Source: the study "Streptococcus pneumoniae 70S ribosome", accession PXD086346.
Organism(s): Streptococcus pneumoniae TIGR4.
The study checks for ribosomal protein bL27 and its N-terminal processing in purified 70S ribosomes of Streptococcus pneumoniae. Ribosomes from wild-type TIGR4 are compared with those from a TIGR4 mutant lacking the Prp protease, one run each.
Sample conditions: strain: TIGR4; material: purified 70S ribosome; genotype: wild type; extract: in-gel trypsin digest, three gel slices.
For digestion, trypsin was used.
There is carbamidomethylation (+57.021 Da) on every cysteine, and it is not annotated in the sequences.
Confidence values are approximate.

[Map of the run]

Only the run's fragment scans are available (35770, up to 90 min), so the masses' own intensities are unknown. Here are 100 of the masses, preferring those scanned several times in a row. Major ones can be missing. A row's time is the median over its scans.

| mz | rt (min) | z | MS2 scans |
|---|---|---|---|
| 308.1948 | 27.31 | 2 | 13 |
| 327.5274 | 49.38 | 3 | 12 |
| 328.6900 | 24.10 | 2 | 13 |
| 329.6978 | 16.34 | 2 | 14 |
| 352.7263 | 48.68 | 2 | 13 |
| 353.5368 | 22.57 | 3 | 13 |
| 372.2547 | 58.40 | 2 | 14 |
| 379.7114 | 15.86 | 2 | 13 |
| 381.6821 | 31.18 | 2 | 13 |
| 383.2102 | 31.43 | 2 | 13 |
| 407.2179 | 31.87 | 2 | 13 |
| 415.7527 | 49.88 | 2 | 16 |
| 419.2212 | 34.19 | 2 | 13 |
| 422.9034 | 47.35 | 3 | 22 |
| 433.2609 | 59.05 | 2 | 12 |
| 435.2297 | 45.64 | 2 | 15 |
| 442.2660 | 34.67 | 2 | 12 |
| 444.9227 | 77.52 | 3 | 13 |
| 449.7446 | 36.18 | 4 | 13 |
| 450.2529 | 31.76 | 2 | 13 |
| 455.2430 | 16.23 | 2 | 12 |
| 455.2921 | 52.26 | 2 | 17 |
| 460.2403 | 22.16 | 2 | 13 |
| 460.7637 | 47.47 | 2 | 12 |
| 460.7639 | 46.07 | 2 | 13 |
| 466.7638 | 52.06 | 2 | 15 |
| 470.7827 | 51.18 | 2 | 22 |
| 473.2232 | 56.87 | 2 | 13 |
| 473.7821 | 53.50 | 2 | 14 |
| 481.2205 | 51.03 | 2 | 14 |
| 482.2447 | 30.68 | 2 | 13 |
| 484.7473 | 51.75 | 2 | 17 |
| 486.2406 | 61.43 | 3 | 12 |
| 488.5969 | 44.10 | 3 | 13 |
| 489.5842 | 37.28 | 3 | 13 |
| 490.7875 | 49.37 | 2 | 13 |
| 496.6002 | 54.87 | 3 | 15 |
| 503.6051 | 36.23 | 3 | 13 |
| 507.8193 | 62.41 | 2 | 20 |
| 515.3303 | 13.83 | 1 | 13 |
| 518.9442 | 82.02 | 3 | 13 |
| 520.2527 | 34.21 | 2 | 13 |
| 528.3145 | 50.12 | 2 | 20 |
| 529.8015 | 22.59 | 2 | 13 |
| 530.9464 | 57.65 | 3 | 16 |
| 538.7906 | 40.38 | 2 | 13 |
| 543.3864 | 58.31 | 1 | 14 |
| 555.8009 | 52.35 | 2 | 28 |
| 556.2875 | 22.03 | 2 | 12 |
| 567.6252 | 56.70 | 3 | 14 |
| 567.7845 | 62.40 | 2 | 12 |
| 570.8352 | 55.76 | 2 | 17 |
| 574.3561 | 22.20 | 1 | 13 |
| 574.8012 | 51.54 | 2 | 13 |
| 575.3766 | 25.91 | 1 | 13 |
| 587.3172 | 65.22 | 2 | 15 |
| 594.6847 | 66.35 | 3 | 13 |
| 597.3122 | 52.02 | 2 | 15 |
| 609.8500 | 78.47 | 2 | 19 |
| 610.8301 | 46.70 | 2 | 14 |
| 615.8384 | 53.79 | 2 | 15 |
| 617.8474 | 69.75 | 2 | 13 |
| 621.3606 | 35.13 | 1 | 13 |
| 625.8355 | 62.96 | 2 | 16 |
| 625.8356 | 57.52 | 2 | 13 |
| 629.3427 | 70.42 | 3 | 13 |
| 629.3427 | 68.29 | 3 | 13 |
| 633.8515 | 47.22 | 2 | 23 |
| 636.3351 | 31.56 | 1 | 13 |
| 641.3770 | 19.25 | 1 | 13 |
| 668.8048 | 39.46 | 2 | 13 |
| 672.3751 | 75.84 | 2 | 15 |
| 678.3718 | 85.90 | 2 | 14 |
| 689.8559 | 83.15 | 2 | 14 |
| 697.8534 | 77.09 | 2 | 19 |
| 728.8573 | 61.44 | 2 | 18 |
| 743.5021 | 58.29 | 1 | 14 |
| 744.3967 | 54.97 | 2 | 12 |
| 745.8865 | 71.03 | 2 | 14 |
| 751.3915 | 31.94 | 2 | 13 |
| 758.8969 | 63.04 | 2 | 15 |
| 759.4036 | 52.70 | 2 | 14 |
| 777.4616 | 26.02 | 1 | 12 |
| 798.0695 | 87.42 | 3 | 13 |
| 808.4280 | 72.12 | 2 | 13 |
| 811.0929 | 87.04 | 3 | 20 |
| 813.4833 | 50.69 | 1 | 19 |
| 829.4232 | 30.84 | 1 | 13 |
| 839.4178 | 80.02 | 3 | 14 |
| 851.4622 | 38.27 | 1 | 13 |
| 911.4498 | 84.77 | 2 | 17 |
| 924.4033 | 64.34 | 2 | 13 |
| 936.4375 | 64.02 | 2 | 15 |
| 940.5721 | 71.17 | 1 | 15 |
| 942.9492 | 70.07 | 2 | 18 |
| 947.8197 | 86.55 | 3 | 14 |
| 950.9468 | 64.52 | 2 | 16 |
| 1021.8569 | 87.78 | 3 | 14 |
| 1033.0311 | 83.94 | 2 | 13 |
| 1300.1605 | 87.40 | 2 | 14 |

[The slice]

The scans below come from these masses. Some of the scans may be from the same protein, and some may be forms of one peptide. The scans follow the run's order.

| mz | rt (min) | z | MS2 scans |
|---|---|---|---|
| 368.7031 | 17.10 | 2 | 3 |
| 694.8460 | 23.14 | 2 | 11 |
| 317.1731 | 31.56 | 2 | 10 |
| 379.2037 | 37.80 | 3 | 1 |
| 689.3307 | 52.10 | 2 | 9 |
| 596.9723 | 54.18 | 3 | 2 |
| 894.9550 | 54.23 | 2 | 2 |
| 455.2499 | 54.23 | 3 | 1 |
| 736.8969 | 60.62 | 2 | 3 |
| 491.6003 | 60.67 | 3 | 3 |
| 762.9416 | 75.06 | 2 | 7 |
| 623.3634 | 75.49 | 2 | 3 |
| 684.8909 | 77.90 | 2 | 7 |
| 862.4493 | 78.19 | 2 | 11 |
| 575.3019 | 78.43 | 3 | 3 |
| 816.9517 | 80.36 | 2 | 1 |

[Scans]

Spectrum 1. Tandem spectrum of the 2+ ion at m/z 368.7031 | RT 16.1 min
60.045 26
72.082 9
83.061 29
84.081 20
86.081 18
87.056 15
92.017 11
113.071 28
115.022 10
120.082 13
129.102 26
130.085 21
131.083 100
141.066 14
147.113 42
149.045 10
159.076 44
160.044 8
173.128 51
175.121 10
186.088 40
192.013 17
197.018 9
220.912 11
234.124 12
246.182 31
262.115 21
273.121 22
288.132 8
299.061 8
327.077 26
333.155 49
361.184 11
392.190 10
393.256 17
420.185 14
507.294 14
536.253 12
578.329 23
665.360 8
ID: ASANFVK
Conf.: very high, 99%
Protein: LemA protein (lemA, A0A0H2UQI3)
Fragment ions: 147.11 y1 +K | 246.18 y2 +V | 393.26 y3 +F | 507.29 y4 +N | 578.33 y5 +A | 665.36 y6 +S | 159.08 b2 +AS | 129.10 y1-H2O | 130.09 y1-NH3 | 141.07 b2-H2O | 131.08 a2 | 273.12 SAN internal | 333.16 ANF internal | 420.19 SANF internal | 60.05 Imm-S | 72.08 Imm-V | 84.08 Imm-K-NH3 | 87.06 Imm-N | 120.08 Imm-F

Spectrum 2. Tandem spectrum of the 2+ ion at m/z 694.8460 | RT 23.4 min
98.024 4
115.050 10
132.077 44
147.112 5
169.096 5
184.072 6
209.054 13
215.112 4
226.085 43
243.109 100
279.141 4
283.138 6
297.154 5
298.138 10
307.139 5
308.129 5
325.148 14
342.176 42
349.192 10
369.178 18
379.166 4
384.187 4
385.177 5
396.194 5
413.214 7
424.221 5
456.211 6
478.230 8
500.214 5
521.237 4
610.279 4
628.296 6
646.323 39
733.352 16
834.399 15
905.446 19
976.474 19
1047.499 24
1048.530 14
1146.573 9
ID: NQVAAATSPAEAMK
Conf.: very high, 99%
Protein: LemA protein (lemA, A0A0H2UQI3)
Fragment ions: 147.11 y1 +K | 349.19 y3 +AM | 478.23 y4 +E | 646.32 y6 +PA | 733.35 y7 +S | 834.40 y8 +T | 905.45 y9 +A | 976.47 y10 +A | 1047.50 y11 +A | 1146.57 y12 +V | 243.11 b2 +NQ | 342.18 b3 +V | 413.21 b4 +A | 226.09 b2-NH3 | 325.15 b3-NH3 | 215.11 a2 | 169.10 PA internal | 298.14 PAE internal | 369.18 PAEA internal | 500.21 PAEAM internal

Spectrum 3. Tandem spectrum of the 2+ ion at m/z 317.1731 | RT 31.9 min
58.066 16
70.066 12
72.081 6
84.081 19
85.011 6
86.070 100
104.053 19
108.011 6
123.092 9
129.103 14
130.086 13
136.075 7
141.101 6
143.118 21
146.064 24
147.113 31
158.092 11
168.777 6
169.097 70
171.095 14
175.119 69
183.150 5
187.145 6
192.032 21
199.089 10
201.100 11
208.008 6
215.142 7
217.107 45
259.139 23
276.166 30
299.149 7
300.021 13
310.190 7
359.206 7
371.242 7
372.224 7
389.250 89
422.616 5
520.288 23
ID: no peptide assigned

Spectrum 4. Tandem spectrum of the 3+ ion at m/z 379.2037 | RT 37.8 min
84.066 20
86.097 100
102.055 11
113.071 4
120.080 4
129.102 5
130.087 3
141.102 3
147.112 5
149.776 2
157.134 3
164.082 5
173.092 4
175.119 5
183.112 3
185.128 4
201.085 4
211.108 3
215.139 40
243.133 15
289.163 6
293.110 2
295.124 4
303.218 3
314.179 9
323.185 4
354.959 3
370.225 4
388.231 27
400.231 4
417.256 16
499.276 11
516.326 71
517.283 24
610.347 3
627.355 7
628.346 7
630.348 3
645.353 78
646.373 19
ID: unassigned

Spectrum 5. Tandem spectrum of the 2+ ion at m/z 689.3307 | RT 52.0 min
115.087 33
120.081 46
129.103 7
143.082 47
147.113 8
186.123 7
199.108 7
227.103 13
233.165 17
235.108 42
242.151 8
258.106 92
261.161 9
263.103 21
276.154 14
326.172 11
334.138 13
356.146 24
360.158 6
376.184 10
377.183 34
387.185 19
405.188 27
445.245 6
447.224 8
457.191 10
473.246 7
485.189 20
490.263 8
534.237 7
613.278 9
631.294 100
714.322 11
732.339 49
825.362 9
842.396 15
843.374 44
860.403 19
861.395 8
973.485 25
ID: AADFLQTPEEEK
Conf.: very high, 99%
Protein: LemA protein (lemA, A0A0H2UQI3)
Fragment ions: 147.11 y1 +K | 276.15 y2 +E | 534.24 y4 +EE | 631.29 y5 +P | 732.34 y6 +T | 860.40 y7 +Q | 973.49 y8 +L | 143.08 b2 +AA | 258.11 b3 +D | 129.10 y1-H2O | 387.19 y3-H2O | 613.28 y5-H2O | 714.32 y6-H2O | 842.40 y7-H2O | 843.37 y7-NH3 | 115.09 a2 | 199.11 TP internal | 227.10 PE internal | 233.17 FL-CO internal | 235.11 DF-CO internal | 242.15 LQ internal | 261.16 FL internal | 263.10 DF internal | 334.14 ADF internal | 356.15 PEE internal | 376.18 DFL internal | 447.22 ADFL internal | 457.19 TPEE internal | 485.19 PEEE internal | 490.26 FLQT internal | 120.08 Imm-F

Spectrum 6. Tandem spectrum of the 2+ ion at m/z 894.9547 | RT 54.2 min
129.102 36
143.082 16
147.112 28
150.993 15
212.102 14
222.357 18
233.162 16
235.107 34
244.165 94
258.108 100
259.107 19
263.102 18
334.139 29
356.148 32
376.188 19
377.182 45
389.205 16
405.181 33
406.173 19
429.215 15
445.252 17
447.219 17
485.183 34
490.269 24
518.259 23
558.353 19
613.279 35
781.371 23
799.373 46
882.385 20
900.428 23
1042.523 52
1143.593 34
Against scan 5, the neutral mass is about 411.25 Da heavier. Shared peaks include scan 5's b2, b3 and y1. Moved by the same mass: that scan's y5 to 1042.52 (y9 here), y6 to 1143.59 (y10 here).
ID: AADFLQTPEEEKSVPK
Conf.: very high, 99%
Protein: LemA protein (lemA, A0A0H2UQI3)
Fragment ions: 147.11 y1 +K | 244.17 y2 +P | 558.35 y5 +KSV | 1042.52 y9 | 1143.59 y10 +T | 143.08 b2 +AA | 258.11 b3 +D | 405.18 b4 +F | 518.26 b5 +L | 129.10 y1-H2O | 377.18 a4 | 235.11 DF-CO internal | 263.10 DF internal | 334.14 ADF internal | 356.15 PEE internal | 376.19 DFL internal | 613.28 PEEEK internal

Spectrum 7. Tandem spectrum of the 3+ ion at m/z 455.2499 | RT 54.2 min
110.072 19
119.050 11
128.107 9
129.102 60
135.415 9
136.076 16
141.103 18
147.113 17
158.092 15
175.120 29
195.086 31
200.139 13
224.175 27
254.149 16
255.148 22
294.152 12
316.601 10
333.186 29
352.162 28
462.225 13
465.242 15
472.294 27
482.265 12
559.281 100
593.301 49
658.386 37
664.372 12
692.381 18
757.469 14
ID: DVHLQVIPESAR
Conf.: very high, 99%
Protein: histidine kinase (SP_0084, A0A0H2UMW9)
Fragment ions: 175.12 y1 +R | 333.19 y3 +SA | 462.23 y4 +E | 559.28 y5 +P | 352.16 b3 +DVH | 465.24 b4 +L | 593.30 b5 +Q | 692.38 b6 +V | 158.09 y1-NH3 | 664.37 a6 | 110.07 Imm-H

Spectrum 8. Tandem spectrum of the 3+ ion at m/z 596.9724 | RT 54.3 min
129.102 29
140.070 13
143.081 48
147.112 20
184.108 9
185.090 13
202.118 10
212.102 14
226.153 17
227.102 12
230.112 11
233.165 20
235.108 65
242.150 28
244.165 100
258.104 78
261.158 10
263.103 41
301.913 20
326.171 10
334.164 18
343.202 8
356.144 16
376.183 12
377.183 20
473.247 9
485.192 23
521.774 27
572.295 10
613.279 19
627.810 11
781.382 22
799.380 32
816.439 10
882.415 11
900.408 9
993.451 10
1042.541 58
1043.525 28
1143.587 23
The same neutral mass as scan 6, at another charge and at about the same time. Recurring here: scan 6's b2, y1, y2, y9 and y10.
ID: AADFLQTPEEEKSVPK
Conf.: very high, 99%
Protein: LemA protein (lemA, A0A0H2UQI3)
Fragment ions: 147.11 y1 +K | 244.17 y2 +P | 816.44 y7 | 473.25 y8 2+ +E | 1042.54 y9 +P | 521.77 y9 2+ | 1143.59 y10 +T | 572.30 y10 2+ | 143.08 b2 +AA | 129.10 y1-H2O | 226.15 y2-H2O | 627.81 y11-NH3 2+ | 230.11 a3 | 227.10 PE internal | 233.17 FL-CO internal | 235.11 DF-CO internal | 242.15 LQ internal | 261.16 FL internal | 263.10 DF internal | 356.14 PEE internal | 376.18 DFL internal | 613.28 PEEEK internal

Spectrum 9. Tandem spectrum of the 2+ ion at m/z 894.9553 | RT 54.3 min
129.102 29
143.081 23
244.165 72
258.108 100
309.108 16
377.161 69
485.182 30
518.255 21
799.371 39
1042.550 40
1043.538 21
Same neutral mass as scan 8, in a different charge state and at about the same time. Shared peaks include scan 8's b2, y2 and y9.
ID: AADFLQTPEEEKSVPK
Conf.: high, 90%
Protein: LemA protein (lemA, A0A0H2UQI3)
Fragment ions: 244.17 y2 +PK | 1042.55 y9 | 143.08 b2 +AA | 258.11 b3 +D | 518.26 b5 +FL | 129.10 y1-H2O

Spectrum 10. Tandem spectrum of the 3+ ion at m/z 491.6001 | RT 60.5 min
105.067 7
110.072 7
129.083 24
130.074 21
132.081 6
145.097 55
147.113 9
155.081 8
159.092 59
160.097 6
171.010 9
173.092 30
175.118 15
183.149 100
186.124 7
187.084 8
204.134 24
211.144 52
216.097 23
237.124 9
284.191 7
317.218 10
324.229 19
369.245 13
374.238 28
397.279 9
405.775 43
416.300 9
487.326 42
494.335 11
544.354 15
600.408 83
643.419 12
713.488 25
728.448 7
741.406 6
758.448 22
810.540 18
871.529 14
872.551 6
ID: EAWSQIDVQLKR
Conf.: very high, 99%
Protein: LemA protein (lemA, A0A0H2UQI3)
Fragment ions: 175.12 y1 +R | 416.30 y3 +LK | 544.35 y4 +Q | 643.42 y5 +V | 758.45 y6 +D | 871.53 y7 +I | 173.09 a2 | 159.09 Imm-W | 160.10 Imm-W M+1
Likely interfering peptide: TAPIIIGIGK, charge 2, m/z 491.82; its peaks: 147.11 y1 | 204.13 y2 | 317.22 y3 | 374.24 y4 | 600.41 y6 | 713.49 y7 | 810.54 y8

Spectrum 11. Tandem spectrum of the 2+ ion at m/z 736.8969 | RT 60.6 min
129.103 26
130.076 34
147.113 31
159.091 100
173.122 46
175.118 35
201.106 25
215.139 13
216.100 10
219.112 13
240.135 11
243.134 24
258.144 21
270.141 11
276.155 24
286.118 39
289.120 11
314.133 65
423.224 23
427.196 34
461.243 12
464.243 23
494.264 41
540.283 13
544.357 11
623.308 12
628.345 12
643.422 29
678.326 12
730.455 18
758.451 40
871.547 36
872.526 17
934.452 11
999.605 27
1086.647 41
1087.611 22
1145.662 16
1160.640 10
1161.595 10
Same neutral mass as scan 10, at another charge and at about the same time. Shared peaks include that scan's y1, y4, y5, y6 and y7.
ID: EAWSQIDVQLKR
Conf.: very high, 99%
Protein: LemA protein (lemA, A0A0H2UQI3)
Fragment ions: 175.12 y1 +R | 544.36 y4 +QLK | 643.42 y5 +V | 758.45 y6 +D | 871.55 y7 +I | 999.61 y8 +Q | 1086.65 y9 +S | 628.35 y10-NH3 2+ | 159.09 Imm-W

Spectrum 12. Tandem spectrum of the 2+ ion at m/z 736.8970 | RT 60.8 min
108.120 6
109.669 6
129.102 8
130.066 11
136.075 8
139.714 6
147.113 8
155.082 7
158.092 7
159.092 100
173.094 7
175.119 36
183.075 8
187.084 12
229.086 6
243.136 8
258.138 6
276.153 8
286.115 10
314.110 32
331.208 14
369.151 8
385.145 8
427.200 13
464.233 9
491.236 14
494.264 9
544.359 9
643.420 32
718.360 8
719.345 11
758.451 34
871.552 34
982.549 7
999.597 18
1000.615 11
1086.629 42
The same precursor as scan 11 and at about the same time. Shared peaks include that scan's y1, y4, y5, y6, y7, y8 and y9.
ID: EAWSQIDVQLKR
Conf.: very high, 99%
Protein: LemA protein (lemA, A0A0H2UQI3)
Fragment ions: 175.12 y1 +R | 544.36 y4 +QLK | 643.42 y5 +V | 758.45 y6 +D | 871.55 y7 +I | 999.60 y8 +Q | 1086.63 y9 +S | 158.09 y1-NH3 | 183.08 b2-H2O | 369.15 b3-H2O | 173.09 a2 | 159.09 Imm-W

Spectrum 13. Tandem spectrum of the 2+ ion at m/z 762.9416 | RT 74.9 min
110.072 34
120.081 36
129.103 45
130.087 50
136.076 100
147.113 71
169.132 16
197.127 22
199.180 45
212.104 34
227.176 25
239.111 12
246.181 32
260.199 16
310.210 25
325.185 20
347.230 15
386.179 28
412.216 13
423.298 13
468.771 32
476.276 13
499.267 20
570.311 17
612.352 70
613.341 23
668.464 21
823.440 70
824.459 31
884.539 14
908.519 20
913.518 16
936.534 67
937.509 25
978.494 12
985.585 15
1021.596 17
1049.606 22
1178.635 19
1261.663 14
ID: RNDLLPNLIETVK
Conf.: very high, 99%
Protein: LemA protein (lemA, A0A0H2UQI3)
Fragment ions: 147.11 y1 +K | 246.18 y2 +V | 347.23 y3 +T | 476.28 y4 +E | 913.52 y8 | 386.18 b3 +RND | 499.27 b4 +L | 612.35 b5 +L | 823.44 b7 +PN | 936.53 b8 +L | 468.77 b8 2+ | 1049.61 b9 +I | 1178.64 b10 +E | 129.10 y1-H2O | 130.09 y1-NH3 | 199.18 LL-CO internal | 212.10 PN internal | 227.18 LL internal

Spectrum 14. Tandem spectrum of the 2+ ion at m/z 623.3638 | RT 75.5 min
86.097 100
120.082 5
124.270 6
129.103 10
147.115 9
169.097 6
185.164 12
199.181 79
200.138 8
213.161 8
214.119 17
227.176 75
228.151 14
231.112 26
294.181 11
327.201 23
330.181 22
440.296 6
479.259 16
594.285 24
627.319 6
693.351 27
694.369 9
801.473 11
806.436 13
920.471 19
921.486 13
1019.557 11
ID: ILVNLVDNAFK
Conf.: very high, 99%
Protein: histidine kinase (SP_0084, A0A0H2UMW9)
Fragment ions: 147.12 y1 +K | 294.18 y2 +F | 479.26 y4 +NA | 594.29 y5 +D | 693.35 y6 +V | 806.44 y7 +L | 920.47 y8 +N | 1019.56 y9 +V | 227.18 b2 +IL | 129.10 y1-H2O | 199.18 a2 | 214.12 VN internal | 327.20 LVN internal | 86.10 Imm-L/I | 120.08 Imm-F

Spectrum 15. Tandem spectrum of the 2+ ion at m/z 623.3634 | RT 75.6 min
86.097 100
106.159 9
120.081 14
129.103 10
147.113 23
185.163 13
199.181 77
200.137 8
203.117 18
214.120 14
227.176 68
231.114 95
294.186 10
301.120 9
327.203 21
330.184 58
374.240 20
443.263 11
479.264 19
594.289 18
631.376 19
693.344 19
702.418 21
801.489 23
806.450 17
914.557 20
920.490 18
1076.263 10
Same precursor as scan 14 and at about the same time. The peaks in common include that scan's b2, y1, y2, y4, y5, y6, y7 and y8.
ID: ILVNLVDNAFK
Conf.: very high, 99%
Protein: histidine kinase (SP_0084, A0A0H2UMW9)
Fragment ions: 147.11 y1 +K | 294.19 y2 +F | 479.26 y4 +NA | 594.29 y5 +D | 693.34 y6 +V | 806.45 y7 +L | 920.49 y8 +N | 227.18 b2 +IL | 129.10 y1-H2O | 199.18 a2 | 214.12 VN internal | 327.20 LVN internal | 86.10 Imm-L/I | 120.08 Imm-F

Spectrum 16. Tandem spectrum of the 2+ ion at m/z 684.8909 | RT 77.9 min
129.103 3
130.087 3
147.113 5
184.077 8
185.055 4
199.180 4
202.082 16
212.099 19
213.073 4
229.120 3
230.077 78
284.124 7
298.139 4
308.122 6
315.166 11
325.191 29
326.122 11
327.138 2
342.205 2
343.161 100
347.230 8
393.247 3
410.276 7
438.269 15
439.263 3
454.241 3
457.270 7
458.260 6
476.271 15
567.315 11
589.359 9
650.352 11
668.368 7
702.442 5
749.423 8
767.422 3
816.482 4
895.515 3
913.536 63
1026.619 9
Against scan 13, the neutral mass is about 156.10 Da lighter. Recurring here: that scan's y1, y3, y4 and y8. Shifted by that mass: that scan's b3 to 230.08 (b2 here), b4 to 343.16 (b3 here).
ID: NDLLPNLIETVK
Conf.: very high, 99%
Protein: LemA protein (lemA, A0A0H2UQI3)
Fragment ions: 147.11 y1 +K | 347.23 y3 +TV | 476.27 y4 +E | 589.36 y5 +I | 702.44 y6 +L | 816.48 y7 +N | 913.54 y8 +P | 457.27 y8 2+ | 1026.62 y9 +L | 230.08 b2 +ND | 343.16 b3 +L | 129.10 y1-H2O | 130.09 y1-NH3 | 458.26 y4-H2O | 202.08 a2 | 315.17 a3 | 229.12 DL internal | 342.21 DLL internal | 438.27 LLPN internal | 567.32 PNLIE internal

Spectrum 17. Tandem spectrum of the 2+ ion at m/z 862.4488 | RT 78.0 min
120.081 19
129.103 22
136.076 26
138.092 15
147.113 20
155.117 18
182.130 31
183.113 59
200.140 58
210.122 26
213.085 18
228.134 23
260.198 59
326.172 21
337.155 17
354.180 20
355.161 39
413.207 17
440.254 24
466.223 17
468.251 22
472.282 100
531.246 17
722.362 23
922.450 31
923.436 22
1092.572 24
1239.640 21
ID: QVSGIFAVAESYPDLK
Conf.: very high, 99%
Protein: LemA protein (lemA, A0A0H2UQI3)
Fragment ions: 147.11 y1 +K | 260.20 y2 +L | 472.28 y4 +PD | 722.36 y6 +SY | 922.45 y8 +AE | 1092.57 y10 +AV | 1239.64 y11 +F | 228.13 b2 +QV | 129.10 y1-H2O | 210.12 b2-H2O | 354.18 b4-H2O | 355.16 b4-NH3 | 468.25 b5-NH3 | 200.14 a2 | 326.17 PDL internal | 120.08 Imm-F | 136.08 Imm-Y

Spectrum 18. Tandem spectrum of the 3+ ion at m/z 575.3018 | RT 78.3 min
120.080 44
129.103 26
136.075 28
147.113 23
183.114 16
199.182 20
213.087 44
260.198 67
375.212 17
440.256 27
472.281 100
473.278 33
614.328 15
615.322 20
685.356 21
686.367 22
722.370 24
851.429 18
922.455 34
The same neutral mass as scan 17, in a different charge state and at about the same time. Recurring here: scan 17's y1, y2, y4, y6 and y8.
ID: QVSGIFAVAESYPDLK
Conf.: high, 90%
Protein: LemA protein (lemA, A0A0H2UQI3)
Fragment ions: 147.11 y1 +K | 260.20 y2 +L | 472.28 y4 +PD | 722.37 y6 +SY | 851.43 y7 +E | 922.46 y8 +A | 129.10 y1-H2O | 614.33 b6-H2O | 615.32 b6-NH3 | 685.36 b7-H2O | 213.09 PD internal | 120.08 Imm-F | 136.08 Imm-Y

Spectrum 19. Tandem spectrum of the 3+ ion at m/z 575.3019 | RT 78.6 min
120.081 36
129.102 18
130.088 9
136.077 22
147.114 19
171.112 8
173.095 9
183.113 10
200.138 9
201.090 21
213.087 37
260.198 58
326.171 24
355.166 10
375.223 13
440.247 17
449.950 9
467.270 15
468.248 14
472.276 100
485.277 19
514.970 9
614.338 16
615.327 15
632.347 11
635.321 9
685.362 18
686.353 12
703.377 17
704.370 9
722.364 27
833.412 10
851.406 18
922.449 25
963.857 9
Same precursor as scan 18 and at about the same time. Shared peaks include scan 18's y1, y2, y4, y6 and y8.
ID: QVSGIFAVAESYPDLK
Conf.: very high, 99%
Protein: LemA protein (lemA, A0A0H2UQI3)
Fragment ions: 147.11 y1 +K | 260.20 y2 +L | 375.22 y3 +D | 472.28 y4 +P | 722.36 y6 +SY | 851.41 y7 +E | 922.45 y8 +A | 485.28 b5 | 632.35 b6 +F | 703.38 b7 +A | 129.10 y1-H2O | 130.09 y1-NH3 | 704.37 y6-H2O | 833.41 y7-H2O | 355.17 b4-NH3 | 467.27 b5-H2O | 468.25 b5-NH3 | 614.34 b6-H2O | 685.36 b7-H2O | 686.35 b7-NH3 | 200.14 a2 | 171.11 GI internal | 213.09 PD internal | 326.17 PDL internal | 120.08 Imm-F | 136.08 Imm-Y

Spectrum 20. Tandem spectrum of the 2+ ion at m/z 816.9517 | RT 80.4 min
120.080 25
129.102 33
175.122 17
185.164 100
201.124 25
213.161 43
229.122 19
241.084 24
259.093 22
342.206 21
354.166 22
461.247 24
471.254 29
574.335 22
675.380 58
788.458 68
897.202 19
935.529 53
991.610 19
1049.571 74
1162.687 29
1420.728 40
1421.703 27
ID: LVEELNFLTLNTAR
Conf.: very high, 99%
Protein: histidine kinase (SP_0084, A0A0H2UMW9)
Fragment ions: 175.12 y1 +R | 461.25 y4 +NTA | 574.34 y5 +L | 675.38 y6 +T | 788.46 y7 +L | 935.53 y8 +F | 1049.57 y9 +N | 1420.73 y12 +EEL | 213.16 b2 +LV | 342.21 b3 +E | 471.25 b4 +E | 185.16 a2 | 241.08 EE-H2O internal | 259.09 EE internal | 120.08 Imm-F

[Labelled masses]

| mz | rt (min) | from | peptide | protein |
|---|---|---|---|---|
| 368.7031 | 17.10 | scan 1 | ASANFVK | lemA |
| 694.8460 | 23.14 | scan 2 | NQVAAATSPAEAMK | lemA |
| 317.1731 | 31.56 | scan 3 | no label | - |
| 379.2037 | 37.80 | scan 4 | no label | - |
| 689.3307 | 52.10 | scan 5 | AADFLQTPEEEK | lemA |
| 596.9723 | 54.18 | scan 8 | AADFLQTPEEEKSVPK | lemA |
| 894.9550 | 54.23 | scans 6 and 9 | AADFLQTPEEEKSVPK | lemA |
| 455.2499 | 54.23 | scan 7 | DVHLQVIPESAR | histidine kinase (A0A0H2UMW9) |
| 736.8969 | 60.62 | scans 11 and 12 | EAWSQIDVQLKR | lemA |
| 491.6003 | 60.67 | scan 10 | EAWSQIDVQLKR | lemA |
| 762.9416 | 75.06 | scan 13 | RNDLLPNLIETVK | lemA |
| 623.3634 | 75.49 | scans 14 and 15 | ILVNLVDNAFK | histidine kinase (A0A0H2UMW9) |
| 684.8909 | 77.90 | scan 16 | NDLLPNLIETVK | lemA |
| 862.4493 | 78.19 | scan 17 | QVSGIFAVAESYPDLK | lemA |
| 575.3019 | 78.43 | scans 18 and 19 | QVSGIFAVAESYPDLK | lemA |
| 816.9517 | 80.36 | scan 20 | LVEELNFLTLNTAR | histidine kinase (A0A0H2UMW9) |

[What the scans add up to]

- Scans 1, 2, 5, 6, 8, 9, 10, 11, 12, 13, 16, 17, 18 and 19: 8 peptides of LemA protein (lemA, A0A0H2UQI3). These scans cover residues 32-56, 74-87, 95-117 and 163-178 of its 186 residues.
- Scans 7, 14, 15 and 20: 3 peptides of histidine kinase (SP_0084, A0A0H2UMW9). These scans cover residues 172-185, 219-230 and 241-251 of its 350 residues.